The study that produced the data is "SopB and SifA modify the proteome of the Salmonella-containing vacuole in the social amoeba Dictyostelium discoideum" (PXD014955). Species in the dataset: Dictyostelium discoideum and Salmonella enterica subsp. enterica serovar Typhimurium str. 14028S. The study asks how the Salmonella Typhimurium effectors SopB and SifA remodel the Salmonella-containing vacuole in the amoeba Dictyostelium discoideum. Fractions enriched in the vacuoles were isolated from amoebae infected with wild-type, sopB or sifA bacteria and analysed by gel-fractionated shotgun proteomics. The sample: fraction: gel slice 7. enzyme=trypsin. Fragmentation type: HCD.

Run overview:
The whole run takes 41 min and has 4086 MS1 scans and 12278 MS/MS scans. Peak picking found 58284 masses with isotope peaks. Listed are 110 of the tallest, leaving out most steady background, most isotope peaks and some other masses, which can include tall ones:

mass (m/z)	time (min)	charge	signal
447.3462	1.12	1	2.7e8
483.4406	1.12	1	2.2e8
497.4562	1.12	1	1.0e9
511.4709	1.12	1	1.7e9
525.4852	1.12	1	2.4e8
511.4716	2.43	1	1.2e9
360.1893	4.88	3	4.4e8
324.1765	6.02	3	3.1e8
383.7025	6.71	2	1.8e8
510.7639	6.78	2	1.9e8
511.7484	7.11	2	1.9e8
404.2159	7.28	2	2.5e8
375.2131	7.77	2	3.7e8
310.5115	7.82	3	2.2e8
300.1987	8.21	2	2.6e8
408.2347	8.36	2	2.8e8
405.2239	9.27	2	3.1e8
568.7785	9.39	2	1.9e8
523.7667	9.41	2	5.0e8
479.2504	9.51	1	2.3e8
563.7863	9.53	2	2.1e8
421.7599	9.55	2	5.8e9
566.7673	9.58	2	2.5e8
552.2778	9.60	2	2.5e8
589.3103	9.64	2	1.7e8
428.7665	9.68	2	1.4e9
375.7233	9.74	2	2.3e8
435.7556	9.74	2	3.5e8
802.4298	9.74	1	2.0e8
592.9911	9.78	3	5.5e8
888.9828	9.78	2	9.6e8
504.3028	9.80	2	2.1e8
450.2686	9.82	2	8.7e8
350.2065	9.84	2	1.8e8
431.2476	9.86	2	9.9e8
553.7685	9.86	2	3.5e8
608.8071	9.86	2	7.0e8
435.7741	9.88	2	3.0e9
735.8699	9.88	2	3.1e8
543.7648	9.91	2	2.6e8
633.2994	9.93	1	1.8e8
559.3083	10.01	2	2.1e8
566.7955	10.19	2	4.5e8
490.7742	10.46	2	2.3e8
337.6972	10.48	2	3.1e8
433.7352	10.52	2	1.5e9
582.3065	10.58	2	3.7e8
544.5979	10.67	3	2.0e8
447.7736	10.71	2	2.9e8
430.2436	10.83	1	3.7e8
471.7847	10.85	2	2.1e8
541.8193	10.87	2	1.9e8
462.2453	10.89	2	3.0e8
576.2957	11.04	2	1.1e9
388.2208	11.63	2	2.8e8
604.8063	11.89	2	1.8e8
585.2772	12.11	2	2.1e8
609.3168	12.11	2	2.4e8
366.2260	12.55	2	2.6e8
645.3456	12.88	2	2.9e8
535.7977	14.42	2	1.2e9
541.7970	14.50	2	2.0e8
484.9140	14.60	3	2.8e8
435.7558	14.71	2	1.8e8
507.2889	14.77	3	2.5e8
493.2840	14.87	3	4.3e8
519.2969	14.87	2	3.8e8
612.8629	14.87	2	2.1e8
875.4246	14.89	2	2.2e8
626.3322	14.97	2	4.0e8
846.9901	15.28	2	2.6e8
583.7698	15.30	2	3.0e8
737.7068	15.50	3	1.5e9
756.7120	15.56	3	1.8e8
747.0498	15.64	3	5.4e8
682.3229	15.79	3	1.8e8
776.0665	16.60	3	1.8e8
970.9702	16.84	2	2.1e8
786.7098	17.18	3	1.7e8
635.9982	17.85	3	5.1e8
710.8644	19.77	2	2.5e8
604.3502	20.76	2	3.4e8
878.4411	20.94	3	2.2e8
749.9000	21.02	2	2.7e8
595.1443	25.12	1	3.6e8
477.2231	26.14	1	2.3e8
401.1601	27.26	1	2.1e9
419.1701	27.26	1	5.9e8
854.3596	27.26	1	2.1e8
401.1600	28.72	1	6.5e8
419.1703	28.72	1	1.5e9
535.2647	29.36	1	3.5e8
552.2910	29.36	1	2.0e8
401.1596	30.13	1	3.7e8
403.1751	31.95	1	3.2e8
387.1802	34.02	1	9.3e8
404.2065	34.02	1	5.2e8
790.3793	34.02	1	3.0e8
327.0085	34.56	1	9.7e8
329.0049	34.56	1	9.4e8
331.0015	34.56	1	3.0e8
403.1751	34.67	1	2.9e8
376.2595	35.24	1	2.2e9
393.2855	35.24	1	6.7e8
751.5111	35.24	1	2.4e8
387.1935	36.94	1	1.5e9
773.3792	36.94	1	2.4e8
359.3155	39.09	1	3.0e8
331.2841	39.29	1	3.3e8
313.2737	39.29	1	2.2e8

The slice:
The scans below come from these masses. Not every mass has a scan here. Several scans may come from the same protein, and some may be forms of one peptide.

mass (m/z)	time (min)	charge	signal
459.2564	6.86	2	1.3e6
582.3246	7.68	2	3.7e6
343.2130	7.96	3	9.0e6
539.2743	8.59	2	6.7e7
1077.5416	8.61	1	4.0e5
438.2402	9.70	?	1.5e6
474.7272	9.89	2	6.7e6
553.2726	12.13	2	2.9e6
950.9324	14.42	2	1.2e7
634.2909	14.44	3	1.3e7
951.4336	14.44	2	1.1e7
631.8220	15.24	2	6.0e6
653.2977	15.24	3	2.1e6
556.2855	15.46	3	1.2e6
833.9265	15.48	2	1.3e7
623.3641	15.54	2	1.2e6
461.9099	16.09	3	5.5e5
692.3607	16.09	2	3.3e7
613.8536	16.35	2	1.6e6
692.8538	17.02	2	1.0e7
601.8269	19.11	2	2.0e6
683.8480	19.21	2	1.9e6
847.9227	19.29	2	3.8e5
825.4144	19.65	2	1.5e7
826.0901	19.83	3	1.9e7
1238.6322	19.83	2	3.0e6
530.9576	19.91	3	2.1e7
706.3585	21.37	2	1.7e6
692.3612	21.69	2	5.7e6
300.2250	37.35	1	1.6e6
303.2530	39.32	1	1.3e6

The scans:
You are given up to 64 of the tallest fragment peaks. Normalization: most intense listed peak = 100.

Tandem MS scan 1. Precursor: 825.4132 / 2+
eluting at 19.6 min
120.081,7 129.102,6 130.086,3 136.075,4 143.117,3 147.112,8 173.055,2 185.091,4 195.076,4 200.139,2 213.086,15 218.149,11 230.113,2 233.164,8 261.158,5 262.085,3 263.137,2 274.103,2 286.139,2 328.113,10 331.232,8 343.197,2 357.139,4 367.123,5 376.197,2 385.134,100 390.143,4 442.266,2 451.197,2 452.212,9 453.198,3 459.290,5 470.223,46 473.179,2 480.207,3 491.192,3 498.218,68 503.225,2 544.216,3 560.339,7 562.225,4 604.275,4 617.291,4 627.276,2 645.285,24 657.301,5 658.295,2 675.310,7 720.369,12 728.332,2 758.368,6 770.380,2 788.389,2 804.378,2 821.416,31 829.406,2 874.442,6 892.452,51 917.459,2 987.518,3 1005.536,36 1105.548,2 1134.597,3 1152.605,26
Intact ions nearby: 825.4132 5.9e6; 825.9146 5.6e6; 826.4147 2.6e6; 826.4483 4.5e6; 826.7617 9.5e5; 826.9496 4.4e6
Shortlist: {"[-17.0265]-QTDGLFLATC[+57.0215]TQIAK": "99%"}
Annotation: y1 at 147.11 | y2 at 218.15 | y3 at 331.23 | y4 at 459.29 | y5 at 560.34 | y6 at 720.37 | y7 at 821.42 | y8 at 892.45 | y9 at 1005.54 | y10 at 1152.61 | b2 at 213.09 | b3 at 328.11 | b4 at 385.13 | b5 at 498.22 | b6 at 645.29 | b7 at 758.37 | b8 at 829.41 | y1-H2O at 129.10 | y1-NH3 at 130.09 | y2-H2O at 200.14 | y4-NH3 at 442.27 | y8-H2O at 874.44 | y9-H2O at 987.52 | y10-H2O at 1134.60 | b2-H2O at 195.08 | b4-H2O at 367.12 | b5-H2O at 480.21 | b6-H2O at 627.28 | a2 at 185.09 | a4 at 357.14 | a5 at 470.22 | a6 at 617.29 | DG internal at 173.06 | TQ internal at 230.11 | LF-CO internal at 233.16 | LF internal at 261.16 | TC[+57.0215] internal at 262.09 | TDG internal at 274.10 | DGL internal at 286.14 | TQI internal at 343.20 | C[+57.0215]TQ internal at 390.14 | TC[+57.0215]TQ internal at 491.19 | C[+57.0215]TQI internal at 503.23 | immonium F at 120.08

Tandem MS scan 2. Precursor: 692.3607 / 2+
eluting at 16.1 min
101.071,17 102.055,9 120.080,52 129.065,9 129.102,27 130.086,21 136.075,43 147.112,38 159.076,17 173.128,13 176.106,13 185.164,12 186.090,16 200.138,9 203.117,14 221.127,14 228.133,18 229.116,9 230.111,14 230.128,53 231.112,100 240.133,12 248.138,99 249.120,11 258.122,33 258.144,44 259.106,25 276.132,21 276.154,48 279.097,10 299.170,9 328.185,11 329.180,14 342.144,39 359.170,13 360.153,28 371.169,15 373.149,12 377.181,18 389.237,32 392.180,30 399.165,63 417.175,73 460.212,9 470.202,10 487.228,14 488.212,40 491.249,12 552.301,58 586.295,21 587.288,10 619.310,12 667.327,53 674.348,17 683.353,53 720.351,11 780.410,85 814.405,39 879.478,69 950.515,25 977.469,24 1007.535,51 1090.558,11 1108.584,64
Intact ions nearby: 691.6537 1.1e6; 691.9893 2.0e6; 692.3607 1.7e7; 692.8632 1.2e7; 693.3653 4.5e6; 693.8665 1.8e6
Shortlist: {"QFTGAVIDYIEK": "99%"}
Annotation: y1 at 147.11 | y2 at 276.15 | y3 at 389.24 | y4 at 552.30 | y5 at 667.33 | y6 at 780.41 | y7 at 879.48 | y8 at 950.52 | y9 at 1007.54 | b2 at 276.13 | b3 at 377.18 | y1-H2O at 129.10 | y1-NH3 at 130.09 | y2-H2O at 258.14 | b2-H2O at 258.12 | b2-NH3 at 259.11 | b3-H2O at 359.17 | b3-NH3 at 360.15 | b4-NH3 at 417.18 | b5-H2O at 487.23 | b5-NH3 at 488.21 | b6-H2O at 586.30 | b8-H2O at 814.41 | b9-H2O at 977.47 | b10-H2O at 1090.56 | a1 at 101.07 | a2 at 248.14 | prec-H2O(2+) at 683.35 | GA internal at 129.07 | TG internal at 159.08 | FT-CO internal at 221.13 | GAV internal at 228.13 | ID internal at 229.12 | TGA internal at 230.11 | FT-H2O internal at 231.11 | FT internal at 249.12 | DY internal at 279.10 | VID internal at 328.19 | TGAV internal at 329.18 | IDY internal at 392.18 | VIDY internal at 491.25 | immonium E at 102.06 | immonium F at 120.08 | immonium Y at 136.08

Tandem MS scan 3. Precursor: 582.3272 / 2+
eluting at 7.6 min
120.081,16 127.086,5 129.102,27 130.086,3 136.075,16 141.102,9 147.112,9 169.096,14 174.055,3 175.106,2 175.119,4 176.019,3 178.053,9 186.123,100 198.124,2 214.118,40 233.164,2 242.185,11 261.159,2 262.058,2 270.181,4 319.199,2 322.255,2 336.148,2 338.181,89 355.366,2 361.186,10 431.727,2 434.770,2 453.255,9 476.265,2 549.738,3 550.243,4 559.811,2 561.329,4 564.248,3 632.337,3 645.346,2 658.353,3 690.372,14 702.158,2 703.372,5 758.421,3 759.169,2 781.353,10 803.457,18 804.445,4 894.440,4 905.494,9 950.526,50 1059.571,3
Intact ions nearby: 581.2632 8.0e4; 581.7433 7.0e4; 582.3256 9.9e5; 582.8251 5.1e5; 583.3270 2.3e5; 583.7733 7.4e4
Shortlist: not identified

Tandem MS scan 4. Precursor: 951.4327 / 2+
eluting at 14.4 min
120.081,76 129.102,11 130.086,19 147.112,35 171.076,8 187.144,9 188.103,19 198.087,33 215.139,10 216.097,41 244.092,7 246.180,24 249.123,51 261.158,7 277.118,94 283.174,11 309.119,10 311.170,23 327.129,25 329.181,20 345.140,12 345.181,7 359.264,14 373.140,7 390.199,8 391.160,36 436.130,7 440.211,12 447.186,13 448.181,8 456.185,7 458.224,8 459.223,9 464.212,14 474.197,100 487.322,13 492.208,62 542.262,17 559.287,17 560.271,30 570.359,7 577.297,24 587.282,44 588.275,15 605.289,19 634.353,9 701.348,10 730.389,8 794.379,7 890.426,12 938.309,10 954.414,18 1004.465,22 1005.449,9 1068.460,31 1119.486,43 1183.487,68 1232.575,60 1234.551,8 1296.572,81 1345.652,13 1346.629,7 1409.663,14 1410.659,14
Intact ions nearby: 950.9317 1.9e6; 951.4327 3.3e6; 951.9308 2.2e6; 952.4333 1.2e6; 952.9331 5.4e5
Shortlist: {"FENTIIDNC[+57.0215]C[+57.0215]M[+15.9949]QLVK isolated at M+1": "99%"}
Annotation: y1 at 147.11 | y2 at 246.18 | y3 at 359.26 | y4 at 487.32 | y5 at 634.35 | y7 at 954.41 | y8 at 1068.46 | y9 at 1183.49 | y10 at 1296.57 | y11 at 1409.66 | b2 at 277.12 | b3 at 391.16 | b4 at 492.21 | b5 at 605.29 | y1-H2O at 129.10 | y1-NH3 at 130.09 | y5-CH4SO at 570.36 | y6-CH4SO at 730.39 | y8-CH4SO at 1004.47 | y9-CH4SO at 1119.49 | y10-CH4SO at 1232.58 | y11-CH4SO at 1345.65 | b4-H2O at 474.20 | b5-H2O at 587.28 | b6-NH3 at 701.35 | a2 at 249.12 | a4 at 464.21 | a5 at 577.30 | TI-CO internal at 187.14 | NT-CO internal at 188.10 | NT-H2O internal at 198.09 | TI internal at 215.14 | NT internal at 216.10 | EN internal at 244.09 | NTI-H2O internal at 311.17 | ENT-H2O internal at 327.13 | NTI internal at 329.18 | ENT internal at 345.14 | C[+57.0215]M[+15.9949]Q internal at 436.13 | ENTI internal at 458.22 | immonium F at 120.08 | y11 isotope at 1410.66

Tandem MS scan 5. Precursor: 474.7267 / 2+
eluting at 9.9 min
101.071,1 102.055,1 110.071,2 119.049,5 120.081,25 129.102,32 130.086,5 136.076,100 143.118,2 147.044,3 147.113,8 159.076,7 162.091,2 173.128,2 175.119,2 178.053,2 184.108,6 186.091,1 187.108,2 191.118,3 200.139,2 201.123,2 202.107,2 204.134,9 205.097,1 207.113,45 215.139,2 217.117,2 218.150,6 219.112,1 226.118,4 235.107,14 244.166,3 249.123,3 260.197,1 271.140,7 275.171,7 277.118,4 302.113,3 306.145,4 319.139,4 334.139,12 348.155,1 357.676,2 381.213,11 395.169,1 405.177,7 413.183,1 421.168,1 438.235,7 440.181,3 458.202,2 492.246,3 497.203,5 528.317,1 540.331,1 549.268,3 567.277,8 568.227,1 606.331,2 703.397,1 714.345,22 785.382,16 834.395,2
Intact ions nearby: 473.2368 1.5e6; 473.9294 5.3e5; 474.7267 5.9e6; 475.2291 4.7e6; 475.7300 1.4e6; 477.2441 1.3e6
Shortlist: {"YAFE[+57.0215]YAK": "75%"}
Annotation: y1 at 147.11 | y2 at 218.15 | y3 at 381.21 | y4 at 567.28 | y5 at 714.35 | y5(2+) at 357.68 | y6 at 785.38 | b2 at 235.11 | y1-H2O at 129.10 | y1-NH3 at 130.09 | y2-H2O at 200.14 | y2-NH3 at 201.12 | y4-H2O at 549.27 | a2 at 207.11 | AF-CO internal at 191.12 | AF internal at 219.11 | FE[+57.0215]-CO internal at 306.15 | FE[+57.0215] internal at 334.14 | AFE[+57.0215] internal at 405.18 | E[+57.0215]YA internal at 421.17 | FE[+57.0215]Y internal at 497.20 | immonium F at 120.08 | immonium Y at 136.08

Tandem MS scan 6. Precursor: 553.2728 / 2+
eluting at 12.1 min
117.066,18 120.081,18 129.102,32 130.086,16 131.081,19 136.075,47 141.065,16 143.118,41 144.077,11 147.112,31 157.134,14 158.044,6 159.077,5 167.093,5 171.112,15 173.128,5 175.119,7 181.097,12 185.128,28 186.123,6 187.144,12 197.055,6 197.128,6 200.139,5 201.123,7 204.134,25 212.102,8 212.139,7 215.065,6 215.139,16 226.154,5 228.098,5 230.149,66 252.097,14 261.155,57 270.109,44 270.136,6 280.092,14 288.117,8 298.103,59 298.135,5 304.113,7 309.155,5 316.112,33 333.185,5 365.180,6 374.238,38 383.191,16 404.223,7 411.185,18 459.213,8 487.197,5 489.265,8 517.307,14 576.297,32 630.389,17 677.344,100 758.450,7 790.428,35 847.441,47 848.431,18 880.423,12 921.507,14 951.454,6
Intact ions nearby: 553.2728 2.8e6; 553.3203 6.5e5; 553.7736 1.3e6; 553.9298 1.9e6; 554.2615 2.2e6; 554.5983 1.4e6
Shortlist: {"[+27.9949]-EGTLTSDIGGK": "90%"}
Annotation: y1 at 147.11 | y2 at 204.13 | y3 at 261.16 | y4 at 374.24 | y5 at 489.27 | y6 at 576.30 | y7 at 677.34 | y8 at 790.43 | b1 at 158.04 | b2 at 215.07 | b3 at 316.11 | y1-H2O at 129.10 | y1-NH3 at 130.09 | y2-H2O at 186.12 | b2-H2O at 197.06 | b3-H2O at 298.10 | b4-H2O at 411.19 | a3 at 288.12 | GT-CO internal at 131.08 | GT-H2O internal at 141.07 | IG-CO internal at 143.12 | GT internal at 159.08 | IG internal at 171.11 | TL-CO internal at 187.14 | TL-H2O internal at 197.13 | TL internal at 215.14 | TSD internal at 304.11

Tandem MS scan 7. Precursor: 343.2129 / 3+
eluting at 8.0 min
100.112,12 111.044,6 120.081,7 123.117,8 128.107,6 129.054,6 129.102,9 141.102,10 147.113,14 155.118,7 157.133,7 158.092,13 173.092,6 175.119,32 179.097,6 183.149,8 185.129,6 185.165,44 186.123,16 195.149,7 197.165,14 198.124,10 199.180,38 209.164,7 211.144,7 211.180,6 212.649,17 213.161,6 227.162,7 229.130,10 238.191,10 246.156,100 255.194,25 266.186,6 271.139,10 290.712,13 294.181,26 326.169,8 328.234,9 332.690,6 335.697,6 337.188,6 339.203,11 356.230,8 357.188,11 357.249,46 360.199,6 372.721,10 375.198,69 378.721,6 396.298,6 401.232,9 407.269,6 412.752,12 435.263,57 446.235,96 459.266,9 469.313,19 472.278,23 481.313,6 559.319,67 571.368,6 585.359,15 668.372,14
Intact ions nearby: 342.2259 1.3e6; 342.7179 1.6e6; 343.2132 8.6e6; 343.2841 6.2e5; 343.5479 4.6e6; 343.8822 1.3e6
Shortlist: {"LIKNLEAAR": "75%", "LIKNLAEAR": "25%"}
Annotation, taking the likeliest candidate: y1 at 175.12 | y2 at 246.16 | y4 at 446.24 | y5 at 559.32 | y6(2+) at 337.19 | y7(2+) at 401.23 | b4 at 469.31 | y1-NH3 at 158.09 | y2-NH3 at 229.13 | b2-H2O at 209.16 | a2 at 199.18 | IKN internal at 356.23

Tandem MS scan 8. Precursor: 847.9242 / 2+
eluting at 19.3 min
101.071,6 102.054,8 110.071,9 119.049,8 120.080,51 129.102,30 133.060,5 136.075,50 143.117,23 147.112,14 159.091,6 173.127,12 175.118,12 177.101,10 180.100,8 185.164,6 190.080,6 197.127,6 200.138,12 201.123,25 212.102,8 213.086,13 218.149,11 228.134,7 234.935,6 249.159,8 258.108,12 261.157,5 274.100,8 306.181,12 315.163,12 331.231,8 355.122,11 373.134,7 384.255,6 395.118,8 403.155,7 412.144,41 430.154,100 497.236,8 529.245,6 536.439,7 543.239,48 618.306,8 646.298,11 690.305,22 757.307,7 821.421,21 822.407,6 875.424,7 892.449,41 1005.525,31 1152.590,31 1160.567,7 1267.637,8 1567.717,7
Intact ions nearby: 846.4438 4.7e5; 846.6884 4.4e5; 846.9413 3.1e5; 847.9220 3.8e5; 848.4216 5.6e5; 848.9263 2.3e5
Compared with scan 1, the neutral mass is about 45.02 Da heavier. The peaks in common include that scan's y1, y2, y3, y7, y8, y9 and y10. Shifted by that mass: scan 1's b2 to 258.11, b3 to 373.13, b4 to 430.15, b5 to 543.24, b6 to 690.31.
Shortlist: {"[+27.9949]-QTDGLFLATC[+57.0215]TQIAK": "90%"}
Annotation: y1 at 147.11 | y2 at 218.15 | y3 at 331.23 | y7 at 821.42 | y8 at 892.45 | y9 at 1005.53 | y10 at 1152.59 | b2 at 258.11 | b3 at 373.13 | b4 at 430.15 | b5 at 543.24 | b6 at 690.31 | y1-H2O at 129.10 | y2-H2O at 200.14 | y2-NH3 at 201.12 | y8-NH3 at 875.42 | b3-H2O at 355.12 | b4-H2O at 412.14 | LF internal at 261.16 | TDG internal at 274.10 | immonium Q at 101.07 | immonium F at 120.08

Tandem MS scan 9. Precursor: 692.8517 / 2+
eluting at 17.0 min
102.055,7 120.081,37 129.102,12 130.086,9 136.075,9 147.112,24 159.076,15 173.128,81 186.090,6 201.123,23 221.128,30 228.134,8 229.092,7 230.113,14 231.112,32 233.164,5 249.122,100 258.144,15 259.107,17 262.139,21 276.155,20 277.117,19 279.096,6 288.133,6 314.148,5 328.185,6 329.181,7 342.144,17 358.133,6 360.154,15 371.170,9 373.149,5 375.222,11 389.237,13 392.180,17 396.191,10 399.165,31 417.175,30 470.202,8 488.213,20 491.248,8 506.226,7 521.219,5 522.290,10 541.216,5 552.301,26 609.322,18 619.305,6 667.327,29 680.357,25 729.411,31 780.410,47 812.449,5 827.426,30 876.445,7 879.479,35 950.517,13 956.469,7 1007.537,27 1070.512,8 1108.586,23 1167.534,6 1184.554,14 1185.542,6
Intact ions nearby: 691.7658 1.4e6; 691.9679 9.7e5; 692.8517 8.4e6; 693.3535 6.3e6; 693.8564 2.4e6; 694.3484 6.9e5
Relative to scan 2, this peptide measures about 0.98 Da heavier. Recurring here: that scan's y2, y3, y4, y5, y6, y7, y8 and y9. Moved by the same mass: scan 2's b2 to 277.12.
Shortlist: {"Q[+0.9840]FTGAVIDYIEK": "99%"}
Annotation: y1 at 147.11 | y2 at 276.16 | y3 at 389.24 | y4 at 552.30 | y5 at 667.33 | y6 at 780.41 | y7 at 879.48 | y8 at 950.52 | y9 at 1007.54 | y10 at 1108.59 | b2 at 277.12 | b5 at 506.23 | y1-H2O at 129.10 | y1-NH3 at 130.09 | y2-H2O at 258.14 | b2-H2O at 259.11 | b3-H2O at 360.15 | b4-H2O at 417.18 | b5-H2O at 488.21 | a1 at 102.06 | a2 at 249.12 | TG internal at 159.08 | GAV internal at 228.13 | TGA internal at 230.11 | DY internal at 279.10 | VID internal at 328.19 | TGAV internal at 329.18 | IDY internal at 392.18 | VIDY internal at 491.25 | DYIE internal at 521.22 | immonium F at 120.08 | immonium Y at 136.08

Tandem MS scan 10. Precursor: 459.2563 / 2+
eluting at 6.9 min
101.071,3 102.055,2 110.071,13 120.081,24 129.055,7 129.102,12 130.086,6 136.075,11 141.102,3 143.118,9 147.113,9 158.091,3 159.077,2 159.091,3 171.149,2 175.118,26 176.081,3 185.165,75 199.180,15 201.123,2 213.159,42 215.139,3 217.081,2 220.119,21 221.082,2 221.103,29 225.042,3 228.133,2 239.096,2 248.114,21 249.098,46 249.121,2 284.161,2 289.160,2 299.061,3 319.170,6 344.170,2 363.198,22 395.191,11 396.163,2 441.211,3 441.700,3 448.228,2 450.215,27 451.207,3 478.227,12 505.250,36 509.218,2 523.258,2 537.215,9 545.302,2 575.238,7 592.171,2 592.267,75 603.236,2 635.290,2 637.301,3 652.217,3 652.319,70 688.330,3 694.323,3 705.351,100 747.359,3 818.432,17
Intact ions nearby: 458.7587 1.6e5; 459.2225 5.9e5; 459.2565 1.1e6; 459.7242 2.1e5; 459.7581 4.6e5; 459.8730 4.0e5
Shortlist: {"VLINDTSR": "95%"}
Annotation: y1 at 175.12 | y3 at 363.20 | y4 at 478.23 | y5 at 592.27 | y6 at 705.35 | y7 at 818.43 | b2 at 213.16 | y1-NH3 at 158.09 | y5-NH3 at 575.24 | y6-NH3 at 688.33 | y6-H2O(2+) at 344.17 | a2 at 185.17 | DT internal at 217.08 | IN internal at 228.13

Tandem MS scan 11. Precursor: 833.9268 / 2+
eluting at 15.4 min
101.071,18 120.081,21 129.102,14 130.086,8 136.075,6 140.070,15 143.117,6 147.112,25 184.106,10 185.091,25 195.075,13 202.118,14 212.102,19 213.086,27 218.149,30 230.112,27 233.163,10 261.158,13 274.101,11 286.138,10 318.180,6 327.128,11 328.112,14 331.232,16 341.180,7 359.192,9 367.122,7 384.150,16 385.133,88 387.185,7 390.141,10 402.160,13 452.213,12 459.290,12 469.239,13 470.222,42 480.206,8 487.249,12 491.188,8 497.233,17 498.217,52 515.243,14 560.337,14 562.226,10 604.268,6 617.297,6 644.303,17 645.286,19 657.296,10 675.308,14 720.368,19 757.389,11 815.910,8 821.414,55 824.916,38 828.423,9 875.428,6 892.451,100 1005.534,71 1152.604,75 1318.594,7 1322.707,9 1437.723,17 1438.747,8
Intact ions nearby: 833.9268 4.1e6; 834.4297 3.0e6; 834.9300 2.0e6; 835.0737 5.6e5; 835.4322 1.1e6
Relative to scan 1, this peptide measures about 17.03 Da heavier. The peaks in common include that scan's y3, y4, y5, y6, y7, y8, y9 and y10. Shifted by that mass: that scan's b2 to 230.11, b4 to 402.16, b5 to 515.24.
Shortlist: {"QTDGLFLATC[+57.0215]TQIAK": "99%"}
Annotation: y1 at 147.11 | y2 at 218.15 | y3 at 331.23 | y4 at 459.29 | y5 at 560.34 | y6 at 720.37 | y7 at 821.41 | y8 at 892.45 | y9 at 1005.53 | y10 at 1152.60 | y12 at 1322.71 | y13 at 1437.72 | b2 at 230.11 | b4 at 402.16 | b5 at 515.24 | y1-H2O at 129.10 | y1-NH3 at 130.09 | y8-NH3 at 875.43 | b2-H2O at 212.10 | b2-NH3 at 213.09 | b3-H2O at 327.13 | b3-NH3 at 328.11 | b4-H2O at 384.15 | b4-NH3 at 385.13 | b5-H2O at 497.23 | b5-NH3 at 498.22 | b6-H2O at 644.30 | b6-NH3 at 645.29 | b7-H2O at 757.39 | b8-H2O at 828.42 | b12-H2O at 1318.59 | a1 at 101.07 | a2 at 202.12 | a5 at 487.25 | prec-H2O(2+) at 824.92 | LF-CO internal at 233.16 | LF internal at 261.16 | TDG internal at 274.10 | DGL internal at 286.14 | GLF internal at 318.18 | TDGL internal at 387.19 | C[+57.0215]TQ internal at 390.14 | TC[+57.0215]TQ internal at 491.19 | immonium F at 120.08

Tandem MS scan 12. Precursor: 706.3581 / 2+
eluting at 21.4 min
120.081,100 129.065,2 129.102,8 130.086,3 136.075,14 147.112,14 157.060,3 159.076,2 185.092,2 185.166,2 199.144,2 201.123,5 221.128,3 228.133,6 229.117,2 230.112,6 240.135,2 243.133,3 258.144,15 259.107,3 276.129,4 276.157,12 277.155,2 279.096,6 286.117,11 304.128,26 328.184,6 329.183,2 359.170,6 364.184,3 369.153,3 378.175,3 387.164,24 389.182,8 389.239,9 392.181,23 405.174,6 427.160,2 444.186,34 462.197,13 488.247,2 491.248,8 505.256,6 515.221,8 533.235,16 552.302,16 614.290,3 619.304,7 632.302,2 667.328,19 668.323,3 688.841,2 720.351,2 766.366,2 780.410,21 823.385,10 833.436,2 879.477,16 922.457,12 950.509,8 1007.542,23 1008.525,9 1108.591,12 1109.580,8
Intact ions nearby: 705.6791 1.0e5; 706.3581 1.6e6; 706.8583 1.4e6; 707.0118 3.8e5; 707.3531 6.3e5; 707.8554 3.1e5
Compared with scan 2, this peptide measures about 27.99 Da heavier. The peaks in common include that scan's y2, y3, y4, y5, y6, y7, y8 and y9. Moved by the same mass: that scan's b2 to 304.13, b3 to 405.17.
Shortlist: {"[+27.9949]-QFTGAVIDYIEK": "90%"}
Annotation: y1 at 147.11 | y2 at 276.16 | y3 at 389.24 | y4 at 552.30 | y5 at 667.33 | y6 at 780.41 | y7 at 879.48 | y8 at 950.51 | y9 at 1007.54 | y10 at 1108.59 | b1 at 157.06 | b2 at 304.13 | b3 at 405.17 | b4 at 462.20 | b5 at 533.24 | b6 at 632.30 | y1-H2O at 129.10 | y1-NH3 at 130.09 | y2-H2O at 258.14 | b2-H2O at 286.12 | b3-H2O at 387.16 | b4-H2O at 444.19 | b5-H2O at 515.22 | b6-H2O at 614.29 | a1 at 129.07 | TG internal at 159.08 | ID-CO internal at 201.12 | GAV internal at 228.13 | ID internal at 229.12 | TGA internal at 230.11 | IE internal at 243.13 | YI internal at 277.16 | DY internal at 279.10 | VID internal at 328.18 | TGAV internal at 329.18 | IDY internal at 392.18 | VIDY internal at 491.25 | immonium F at 120.08 | immonium Y at 136.08

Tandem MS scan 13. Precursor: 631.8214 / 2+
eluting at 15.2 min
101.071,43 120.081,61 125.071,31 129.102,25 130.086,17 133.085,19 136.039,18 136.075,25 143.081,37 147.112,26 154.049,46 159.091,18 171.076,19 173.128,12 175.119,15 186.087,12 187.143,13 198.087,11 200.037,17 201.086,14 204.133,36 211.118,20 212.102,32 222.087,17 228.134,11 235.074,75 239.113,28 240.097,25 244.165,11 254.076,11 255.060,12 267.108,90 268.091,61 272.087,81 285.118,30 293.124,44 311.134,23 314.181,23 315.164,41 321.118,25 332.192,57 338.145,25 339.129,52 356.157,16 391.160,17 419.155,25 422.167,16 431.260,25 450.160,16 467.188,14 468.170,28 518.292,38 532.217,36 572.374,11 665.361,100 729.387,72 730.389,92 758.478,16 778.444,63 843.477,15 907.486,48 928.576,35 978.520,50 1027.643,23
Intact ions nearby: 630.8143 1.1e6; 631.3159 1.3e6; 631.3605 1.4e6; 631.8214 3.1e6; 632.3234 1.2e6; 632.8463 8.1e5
Shortlist: unknown

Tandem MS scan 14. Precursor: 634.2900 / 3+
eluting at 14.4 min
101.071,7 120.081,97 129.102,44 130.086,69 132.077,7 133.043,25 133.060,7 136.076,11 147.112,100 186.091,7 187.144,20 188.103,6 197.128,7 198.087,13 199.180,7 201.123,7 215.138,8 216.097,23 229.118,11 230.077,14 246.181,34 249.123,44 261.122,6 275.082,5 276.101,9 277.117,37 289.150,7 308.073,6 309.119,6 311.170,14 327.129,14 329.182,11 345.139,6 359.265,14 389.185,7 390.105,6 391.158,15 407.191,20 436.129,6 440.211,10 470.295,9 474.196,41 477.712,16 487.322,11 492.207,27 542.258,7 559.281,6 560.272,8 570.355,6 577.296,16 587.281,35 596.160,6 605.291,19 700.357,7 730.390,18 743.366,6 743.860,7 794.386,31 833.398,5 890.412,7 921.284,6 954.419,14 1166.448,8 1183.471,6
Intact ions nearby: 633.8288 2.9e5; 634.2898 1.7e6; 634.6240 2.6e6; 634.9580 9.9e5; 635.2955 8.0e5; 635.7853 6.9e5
Shortlist: {"FENTIIDNC[+57.0215]C[+57.0215]M[+15.9949]QLVK": "99%"}
Annotation: y1 at 147.11 | y2 at 246.18 | y3 at 359.27 | y4 at 487.32 | y6 at 794.39 | y7 at 954.42 | y7(2+) at 477.71 | b2 at 277.12 | b3 at 391.16 | b4 at 492.21 | b5 at 605.29 | b7 at 833.40 | y1-H2O at 129.10 | y1-NH3 at 130.09 | y4-NH3 at 470.30 | y5-CH4SO at 570.36 | y6-CH4SO at 730.39 | y6-NH3(2+) at 389.19 | b4-H2O at 474.20 | b5-H2O at 587.28 | b6-H2O at 700.36 | a2 at 249.12 | a5 at 577.30 | TI-CO internal at 187.14 | NT-CO internal at 188.10 | TI-H2O internal at 197.13 | NT-H2O internal at 198.09 | ID-CO internal at 201.12 | TI internal at 215.14 | NT internal at 216.10 | ID internal at 229.12 | DN internal at 230.08 | NC[+57.0215] internal at 275.08 | M[+15.9949]Q internal at 276.10 | C[+57.0215]M[+15.9949] internal at 308.07 | NTI-H2O internal at 311.17 | ENT-H2O internal at 327.13 | NTI internal at 329.18 | ENT internal at 345.14 | DNC[+57.0215] internal at 390.11 | C[+57.0215]M[+15.9949]Q internal at 436.13 | C[+57.0215]C[+57.0215]M[+15.9949]Q internal at 596.16 | immonium Q at 101.07 | immonium F at 120.08 | immonium C(cam) at 133.04

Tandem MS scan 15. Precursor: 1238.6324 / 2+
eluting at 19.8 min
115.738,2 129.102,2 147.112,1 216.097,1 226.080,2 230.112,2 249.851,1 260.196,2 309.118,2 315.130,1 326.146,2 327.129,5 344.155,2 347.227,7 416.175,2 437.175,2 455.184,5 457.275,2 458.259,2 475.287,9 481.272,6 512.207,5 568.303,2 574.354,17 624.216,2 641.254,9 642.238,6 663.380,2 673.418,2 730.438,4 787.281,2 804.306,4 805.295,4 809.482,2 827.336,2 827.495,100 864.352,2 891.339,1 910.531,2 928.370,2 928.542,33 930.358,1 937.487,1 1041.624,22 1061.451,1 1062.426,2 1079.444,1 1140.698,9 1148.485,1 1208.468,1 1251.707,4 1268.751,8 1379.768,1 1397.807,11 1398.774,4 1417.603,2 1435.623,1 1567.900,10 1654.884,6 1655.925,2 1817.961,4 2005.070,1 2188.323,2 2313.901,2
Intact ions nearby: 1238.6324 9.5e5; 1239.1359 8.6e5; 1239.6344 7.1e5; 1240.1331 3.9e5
Shortlist: {"ENTQGEYSGLEQVLTPGVVQSLK": "99%"}
Annotation: y1 at 147.11 | y2 at 260.20 | y3 at 347.23 | y4 at 475.29 | y5 at 574.35 | y6 at 673.42 | y7 at 730.44 | y8 at 827.50 | y9 at 928.54 | y10 at 1041.62 | y11 at 1140.70 | y12 at 1268.75 | y13 at 1397.81 | y15 at 1567.90 | b13 at 1435.62 | y1-H2O at 129.10 | y4-H2O at 457.28 | y4-NH3 at 458.26 | y8-H2O at 809.48 | y9-H2O at 910.53 | y13-H2O at 1379.77 | b2-H2O at 226.08 | b3-H2O at 327.13 | b4-H2O at 455.18 | b5-H2O at 512.21 | b6-H2O at 641.25 | b6-NH3 at 642.24 | b7-H2O at 804.31 | b7-NH3 at 805.30 | b8-H2O at 891.34 | b10-H2O at 1061.45 | b10-NH3 at 1062.43 | b13-H2O at 1417.60 | a2 at 216.10 | TQ internal at 230.11 | QGE internal at 315.13 | NTQ-H2O internal at 326.15 | NTQ internal at 344.16 | TQGE internal at 416.18 | PGVVQ internal at 481.27 | PGVVQS internal at 568.30

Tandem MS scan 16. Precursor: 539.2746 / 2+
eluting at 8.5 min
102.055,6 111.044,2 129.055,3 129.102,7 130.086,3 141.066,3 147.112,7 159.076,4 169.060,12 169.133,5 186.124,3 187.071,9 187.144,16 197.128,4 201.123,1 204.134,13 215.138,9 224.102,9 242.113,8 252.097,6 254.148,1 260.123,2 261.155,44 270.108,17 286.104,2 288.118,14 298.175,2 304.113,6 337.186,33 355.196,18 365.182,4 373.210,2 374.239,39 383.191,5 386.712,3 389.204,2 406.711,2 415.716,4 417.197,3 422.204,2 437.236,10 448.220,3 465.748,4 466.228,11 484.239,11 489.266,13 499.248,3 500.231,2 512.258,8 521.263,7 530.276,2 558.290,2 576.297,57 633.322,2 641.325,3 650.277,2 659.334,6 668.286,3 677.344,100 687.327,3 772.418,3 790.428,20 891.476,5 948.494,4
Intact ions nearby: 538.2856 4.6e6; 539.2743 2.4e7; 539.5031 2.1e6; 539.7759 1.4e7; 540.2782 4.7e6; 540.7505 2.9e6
Relative to scan 6, the neutral mass is about 28.00 Da lighter. Shared peaks include scan 6's y1, y2, y3, y4, y5, y6, y7 and y8. Moved by the same mass: scan 6's b2 to 187.07, b3 to 288.12.
Shortlist: {"EGTLTSDIGGK": "99%"}
Annotation: y1 at 147.11 | y2 at 204.13 | y3 at 261.16 | y4 at 374.24 | y5 at 489.27 | y6 at 576.30 | y7 at 677.34 | y8 at 790.43 | y9 at 891.48 | y10 at 948.49 | b2 at 187.07 | b3 at 288.12 | y1-H2O at 129.10 | y1-NH3 at 130.09 | y2-H2O at 186.12 | y6-H2O at 558.29 | y7-H2O at 659.33 | y8-H2O at 772.42 | y8-H2O(2+) at 386.71 | y9-H2O(2+) at 437.24 | y10-H2O(2+) at 465.75 | b2-H2O at 169.06 | b3-H2O at 270.11 | b4-H2O at 383.19 | b5-H2O at 484.24 | a1 at 102.06 | a2 at 159.08 | a3 at 260.12 | TL-CO internal at 187.14 | TL-H2O internal at 197.13 | TL internal at 215.14 | TSD-H2O internal at 286.10 | TSD internal at 304.11 | GTLT internal at 373.21 | LTSD internal at 417.20

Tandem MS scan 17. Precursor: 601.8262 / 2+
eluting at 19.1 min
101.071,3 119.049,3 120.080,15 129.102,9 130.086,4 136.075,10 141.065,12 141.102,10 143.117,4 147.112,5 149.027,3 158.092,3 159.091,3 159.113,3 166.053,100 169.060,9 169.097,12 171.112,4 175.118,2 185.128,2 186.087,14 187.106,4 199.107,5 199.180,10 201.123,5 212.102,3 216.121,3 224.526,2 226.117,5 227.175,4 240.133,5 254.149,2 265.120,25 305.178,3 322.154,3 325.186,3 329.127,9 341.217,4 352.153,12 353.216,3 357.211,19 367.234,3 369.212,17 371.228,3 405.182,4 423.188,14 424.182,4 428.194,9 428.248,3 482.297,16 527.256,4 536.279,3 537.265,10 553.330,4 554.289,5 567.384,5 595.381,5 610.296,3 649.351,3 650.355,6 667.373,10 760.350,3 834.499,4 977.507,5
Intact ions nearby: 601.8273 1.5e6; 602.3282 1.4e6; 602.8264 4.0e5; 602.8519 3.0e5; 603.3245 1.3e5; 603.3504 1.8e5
Shortlist: {"ANPTGLLLASVM[+15.9949]": "99%"}
Annotation: y1 at 166.05 | y2 at 265.12 | y3 at 352.15 | y4 at 423.19 | y5 at 536.28 | y6 at 649.35 | b2 at 186.09 | b6 at 554.29 | b7 at 667.37 | y2-CH4SO at 201.12 | y4-H2O at 405.18 | b2-NH3 at 169.06 | b5-NH3 at 424.18 | b6-NH3 at 537.27 | b7-NH3 at 650.36 | a2 at 158.09 | GL-CO internal at 143.12 | SV-CO internal at 159.11 | SV-H2O internal at 169.10 | GL internal at 171.11 | LA internal at 185.13 | SV internal at 187.11 | PT internal at 199.11 | LL-CO internal at 199.18 | NP internal at 212.10 | LL internal at 227.18 | PTGL internal at 369.21 | LASV internal at 371.23 | PTGLL internal at 482.30 | PTGLLL internal at 595.38

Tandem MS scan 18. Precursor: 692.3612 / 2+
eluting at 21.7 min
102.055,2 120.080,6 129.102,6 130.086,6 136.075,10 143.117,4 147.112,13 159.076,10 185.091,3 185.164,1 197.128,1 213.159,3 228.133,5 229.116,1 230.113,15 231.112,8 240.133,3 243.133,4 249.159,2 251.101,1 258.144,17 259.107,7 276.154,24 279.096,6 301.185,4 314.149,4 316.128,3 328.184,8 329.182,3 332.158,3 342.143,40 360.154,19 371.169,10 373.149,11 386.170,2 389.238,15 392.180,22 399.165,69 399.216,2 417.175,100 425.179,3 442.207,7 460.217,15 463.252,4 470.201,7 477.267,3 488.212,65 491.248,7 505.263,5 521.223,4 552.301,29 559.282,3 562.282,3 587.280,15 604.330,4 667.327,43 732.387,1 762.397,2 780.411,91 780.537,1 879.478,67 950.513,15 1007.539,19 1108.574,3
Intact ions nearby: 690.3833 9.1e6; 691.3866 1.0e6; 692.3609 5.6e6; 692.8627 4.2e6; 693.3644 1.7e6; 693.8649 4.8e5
Same precursor as scan 2, but 6 min later. Recurring here: scan 2's y2, y3, y4, y5, y6, y7, y8 and y9.
Shortlist: {"QFTGAVIDYIEK": "99%"}
Annotation: y1 at 147.11 | y2 at 276.15 | y3 at 389.24 | y4 at 552.30 | y5 at 667.33 | y6 at 780.41 | y7 at 879.48 | y8 at 950.51 | y9 at 1007.54 | y1-H2O at 129.10 | y1-NH3 at 130.09 | y2-H2O at 258.14 | y6-H2O at 762.40 | b2-NH3 at 259.11 | b3-NH3 at 360.15 | b4-NH3 at 417.18 | b5-NH3 at 488.21 | b6-NH3 at 587.28 | TG internal at 159.08 | VI-CO internal at 185.16 | VI internal at 213.16 | GAV internal at 228.13 | ID internal at 229.12 | TGA internal at 230.11 | IE internal at 243.13 | DY-CO internal at 251.10 | DY internal at 279.10 | VID internal at 328.18 | TGAV internal at 329.18 | IDY internal at 392.18 | VIDY internal at 491.25 | IDYI internal at 505.26 | DYIE internal at 521.22 | immonium E at 102.06 | immonium F at 120.08 | immonium Y at 136.08

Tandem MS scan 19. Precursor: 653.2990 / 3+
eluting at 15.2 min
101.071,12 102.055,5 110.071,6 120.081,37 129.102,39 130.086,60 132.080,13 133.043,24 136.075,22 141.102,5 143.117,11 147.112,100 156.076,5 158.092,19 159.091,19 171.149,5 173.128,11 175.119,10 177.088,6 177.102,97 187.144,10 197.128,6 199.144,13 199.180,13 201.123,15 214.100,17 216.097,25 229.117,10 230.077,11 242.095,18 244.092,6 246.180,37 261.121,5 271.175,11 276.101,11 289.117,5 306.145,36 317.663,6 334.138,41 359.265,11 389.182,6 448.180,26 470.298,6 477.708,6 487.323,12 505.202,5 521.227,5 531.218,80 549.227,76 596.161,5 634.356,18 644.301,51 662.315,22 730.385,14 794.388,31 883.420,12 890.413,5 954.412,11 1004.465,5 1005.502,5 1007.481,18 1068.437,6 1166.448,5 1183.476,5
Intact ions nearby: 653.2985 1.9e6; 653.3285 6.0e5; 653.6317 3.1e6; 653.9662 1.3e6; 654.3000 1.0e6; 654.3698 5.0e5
Against scan 14, the neutral mass is about 57.03 Da heavier. The peaks in common include that scan's y1, y2, y3, y4, y6, y7 and y7(2+). Shifted by that mass: that scan's b2 to 334.14, b3 to 448.18, b4 to 549.23, b5 to 662.32, b7 to 890.41.
Shortlist: {"[+57.0215]-FENTIIDNC[+57.0215]C[+57.0215]M[+15.9949]QLVK": "70%", "FE[+57.0215]NTIIDNC[+57.0215]C[+57.0215]M[+15.9949]QLVK": "5%"}
Annotation, taking the likeliest candidate: y1 at 147.11 | y2 at 246.18 | y3 at 359.27 | y4 at 487.32 | y5 at 634.36 | y6 at 794.39 | y7 at 954.41 | y7(2+) at 477.71 | y9 at 1183.48 | b2 at 334.14 | b3 at 448.18 | b4 at 549.23 | b5 at 662.32 | b7 at 890.41 | b8 at 1004.47 | y1-H2O at 129.10 | y1-NH3 at 130.09 | y4-NH3 at 470.30 | y6-CH4SO at 730.39 | y6-NH3(2+) at 389.18 | y9-NH3 at 1166.45 | b4-H2O at 531.22 | b5-H2O at 644.30 | a1 at 177.10 | a2 at 306.15 | ID-CO internal at 201.12 | NT internal at 216.10 | ID internal at 229.12 | DN internal at 230.08 | EN internal at 244.09 | M[+15.9949]Q internal at 276.10 | C[+57.0215]C[+57.0215]M[+15.9949]Q internal at 596.16 | immonium Q at 101.07 | immonium E at 102.06 | immonium F at 120.08 | immonium C(cam) at 133.04

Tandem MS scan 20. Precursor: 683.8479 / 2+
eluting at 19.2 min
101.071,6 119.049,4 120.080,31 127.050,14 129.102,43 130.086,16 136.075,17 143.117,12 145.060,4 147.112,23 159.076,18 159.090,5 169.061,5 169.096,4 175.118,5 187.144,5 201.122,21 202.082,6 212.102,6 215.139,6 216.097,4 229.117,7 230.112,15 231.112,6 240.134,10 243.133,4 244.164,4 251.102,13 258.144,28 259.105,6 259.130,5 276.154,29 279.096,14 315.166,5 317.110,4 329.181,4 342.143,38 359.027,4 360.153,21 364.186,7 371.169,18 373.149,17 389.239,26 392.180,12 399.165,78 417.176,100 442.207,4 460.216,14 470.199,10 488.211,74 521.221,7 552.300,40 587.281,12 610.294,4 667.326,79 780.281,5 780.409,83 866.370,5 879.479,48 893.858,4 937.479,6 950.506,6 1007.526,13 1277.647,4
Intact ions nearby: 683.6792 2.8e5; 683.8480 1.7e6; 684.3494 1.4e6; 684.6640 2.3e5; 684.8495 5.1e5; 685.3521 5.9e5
Against scan 2, the neutral mass is about 17.03 Da lighter. Shared peaks include scan 2's y2, y3, y4, y5, y6, y7, y8 and y9. Moved by the same mass: scan 2's b2 to 259.11, b3 to 360.15.
Shortlist: {"[-17.0265]-QFTGAVIDYIEK": "99%"}
Annotation: y1 at 147.11 | y2 at 276.15 | y3 at 389.24 | y4 at 552.30 | y5 at 667.33 | y6 at 780.41 | y7 at 879.48 | y8 at 950.51 | y9 at 1007.53 | b2 at 259.11 | b3 at 360.15 | b4 at 417.18 | b5 at 488.21 | b6 at 587.28 | y1-H2O at 129.10 | y1-NH3 at 130.09 | y2-H2O at 258.14 | y2-NH3 at 259.13 | b3-H2O at 342.14 | b4-H2O at 399.17 | b5-H2O at 470.20 | a2 at 231.11 | a5 at 460.22 | TG internal at 159.08 | ID-CO internal at 201.12 | TGA-H2O internal at 212.10 | IE-CO internal at 215.14 | ID internal at 229.12 | TGA internal at 230.11 | IE internal at 243.13 | DY-CO internal at 251.10 | DY internal at 279.10 | TGAV internal at 329.18 | IDY internal at 392.18 | DYIE internal at 521.22 | immonium Q at 101.07 | immonium F at 120.08 | immonium Y at 136.08

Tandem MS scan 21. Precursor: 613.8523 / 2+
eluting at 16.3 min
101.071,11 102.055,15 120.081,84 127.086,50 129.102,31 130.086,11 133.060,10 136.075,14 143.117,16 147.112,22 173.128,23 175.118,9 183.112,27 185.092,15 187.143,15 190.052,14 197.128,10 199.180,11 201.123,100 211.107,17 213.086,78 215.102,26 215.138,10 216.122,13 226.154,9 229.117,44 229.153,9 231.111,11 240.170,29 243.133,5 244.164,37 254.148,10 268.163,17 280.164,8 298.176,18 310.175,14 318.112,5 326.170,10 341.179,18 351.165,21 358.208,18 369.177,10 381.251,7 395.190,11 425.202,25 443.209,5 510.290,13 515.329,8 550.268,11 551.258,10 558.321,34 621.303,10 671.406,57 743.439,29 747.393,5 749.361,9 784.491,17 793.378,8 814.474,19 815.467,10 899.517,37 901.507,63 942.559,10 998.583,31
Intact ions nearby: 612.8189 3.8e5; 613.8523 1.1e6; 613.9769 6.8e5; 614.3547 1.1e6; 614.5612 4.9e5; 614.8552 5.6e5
Shortlist: {"EVVDILSLNPK": "99%"}
Annotation: y1 at 147.11 | y2 at 244.16 | y3 at 358.21 | y5 at 558.32 | y6 at 671.41 | y7 at 784.49 | y8 at 899.52 | y9 at 998.58 | b2 at 229.12 | b4 at 443.21 | y1-H2O at 129.10 | y1-NH3 at 130.09 | y2-H2O at 226.15 | y3-NH3 at 341.18 | b2-H2O at 211.11 | b3-H2O at 310.18 | b4-H2O at 425.20 | a1 at 102.06 | a2 at 201.12

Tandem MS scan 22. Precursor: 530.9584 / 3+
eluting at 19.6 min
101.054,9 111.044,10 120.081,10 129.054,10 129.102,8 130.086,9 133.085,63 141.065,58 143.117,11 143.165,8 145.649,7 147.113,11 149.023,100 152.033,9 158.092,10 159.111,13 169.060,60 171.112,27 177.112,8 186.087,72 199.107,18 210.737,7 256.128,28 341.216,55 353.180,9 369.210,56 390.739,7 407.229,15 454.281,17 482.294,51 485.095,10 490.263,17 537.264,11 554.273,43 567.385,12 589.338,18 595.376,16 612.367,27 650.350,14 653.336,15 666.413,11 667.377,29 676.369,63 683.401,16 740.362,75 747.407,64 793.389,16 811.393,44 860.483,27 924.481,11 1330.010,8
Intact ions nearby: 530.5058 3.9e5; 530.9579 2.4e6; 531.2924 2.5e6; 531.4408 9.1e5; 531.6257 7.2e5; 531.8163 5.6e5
Against scan 17, the neutral mass is about 388.22 Da heavier. The peaks in common include that scan's b2 and b7. Moved by the same mass: that scan's y1 to 554.27 (y4 here), y2 to 653.34 (y5 here), y3 to 740.36 (y6 here), y4 to 811.39 (y7 here), y5 to 924.48 (y8 here).
Shortlist: {"ANPTGLLLASVM[+15.9949]M[+15.9949]LK": "99%"}
Annotation: y1 at 147.11 | y3 at 407.23 | y4 at 554.27 | y5 at 653.34 | y6 at 740.36 | y7 at 811.39 | y8 at 924.48 | b2 at 186.09 | b7 at 667.38 | y1-H2O at 129.10 | y1-NH3 at 130.09 | y5-CH4SO at 589.34 | y6-CH4SO at 676.37 | y7-CH4SO at 747.41 | y7-H2O at 793.39 | y8-CH4SO at 860.48 | b2-NH3 at 169.06 | b6-NH3 at 537.26 | b7-NH3 at 650.35 | a2 at 158.09 | PTG internal at 256.13 | PTGL internal at 369.21 | PTGLL internal at 482.29 | PTGLLL internal at 595.38

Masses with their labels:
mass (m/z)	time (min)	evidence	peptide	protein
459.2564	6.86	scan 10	VLINDTSR	Molybdenum cofactor sulfurase domain-containing protein (Q8MYE6)
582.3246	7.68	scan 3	unknown	-
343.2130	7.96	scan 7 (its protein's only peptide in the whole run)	LIKNLEAAR (uncertain)	erf1, if the peptide is right (rests on one peptide)
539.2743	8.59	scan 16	EGTLTSDIGGK	idhB
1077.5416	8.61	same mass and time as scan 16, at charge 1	EGTLTSDIGGK	idhB
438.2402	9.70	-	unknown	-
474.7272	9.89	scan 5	YAFE[+57.0215]YAK (uncertain)	idhB, if the peptide is right
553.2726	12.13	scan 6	[+27.9949]-EGTLTSDIGGK	idhB
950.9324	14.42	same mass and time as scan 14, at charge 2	FENTIIDNC[+57.0215]C[+57.0215]M[+15.9949]QLVK	idhB
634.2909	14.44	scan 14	FENTIIDNC[+57.0215]C[+57.0215]M[+15.9949]QLVK	idhB
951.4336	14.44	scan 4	FENTIIDNC[+57.0215]C[+57.0215]M[+15.9949]QLVK isolated at M+1	idhB
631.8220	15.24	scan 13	unknown	-
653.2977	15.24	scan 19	[+57.0215]-FENTIIDNC[+57.0215]C[+57.0215]M[+15.9949]QLVK (uncertain)	idhB, if the peptide is right
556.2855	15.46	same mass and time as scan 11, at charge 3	QTDGLFLATC[+57.0215]TQIAK	idhB
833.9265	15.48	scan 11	QTDGLFLATC[+57.0215]TQIAK	idhB
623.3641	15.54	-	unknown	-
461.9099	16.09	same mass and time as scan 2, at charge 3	QFTGAVIDYIEK	idhB
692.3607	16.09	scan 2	QFTGAVIDYIEK	idhB
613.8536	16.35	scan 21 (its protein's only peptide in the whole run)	EVVDILSLNPK	Transmembrane protein (Q54H47) (rests on one peptide)
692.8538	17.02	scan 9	Q[+0.9840]FTGAVIDYIEK	idhB
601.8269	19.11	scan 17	ANPTGLLLASVM[+15.9949]	idhB
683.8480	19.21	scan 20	[-17.0265]-QFTGAVIDYIEK	idhB
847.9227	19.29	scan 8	[+27.9949]-QTDGLFLATC[+57.0215]TQIAK	idhB
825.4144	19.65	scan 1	[-17.0265]-QTDGLFLATC[+57.0215]TQIAK	idhB
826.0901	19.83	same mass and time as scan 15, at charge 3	ENTQGEYSGLEQVLTPGVVQSLK	idhB
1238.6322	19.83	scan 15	ENTQGEYSGLEQVLTPGVVQSLK	idhB
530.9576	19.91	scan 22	ANPTGLLLASVM[+15.9949]M[+15.9949]LK	idhB
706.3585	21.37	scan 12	[+27.9949]-QFTGAVIDYIEK	idhB
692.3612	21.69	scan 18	QFTGAVIDYIEK	idhB
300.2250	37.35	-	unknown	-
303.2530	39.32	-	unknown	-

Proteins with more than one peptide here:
- Scans 1, 2, 4, 6, 8, 9, 11, 12, 14, 15, 16, 17, 18, 20 and 22: 7 peptides of Isocitrate dehydrogenase [NAD] regulatory subunit B, mitochondrial (idhB, Q54B68). These scans cover residues 141-163, 200-214, 221-235, 296-310, 331-341 and 346-357 of its 360 residues. Scans 5 and 19 may belong here too.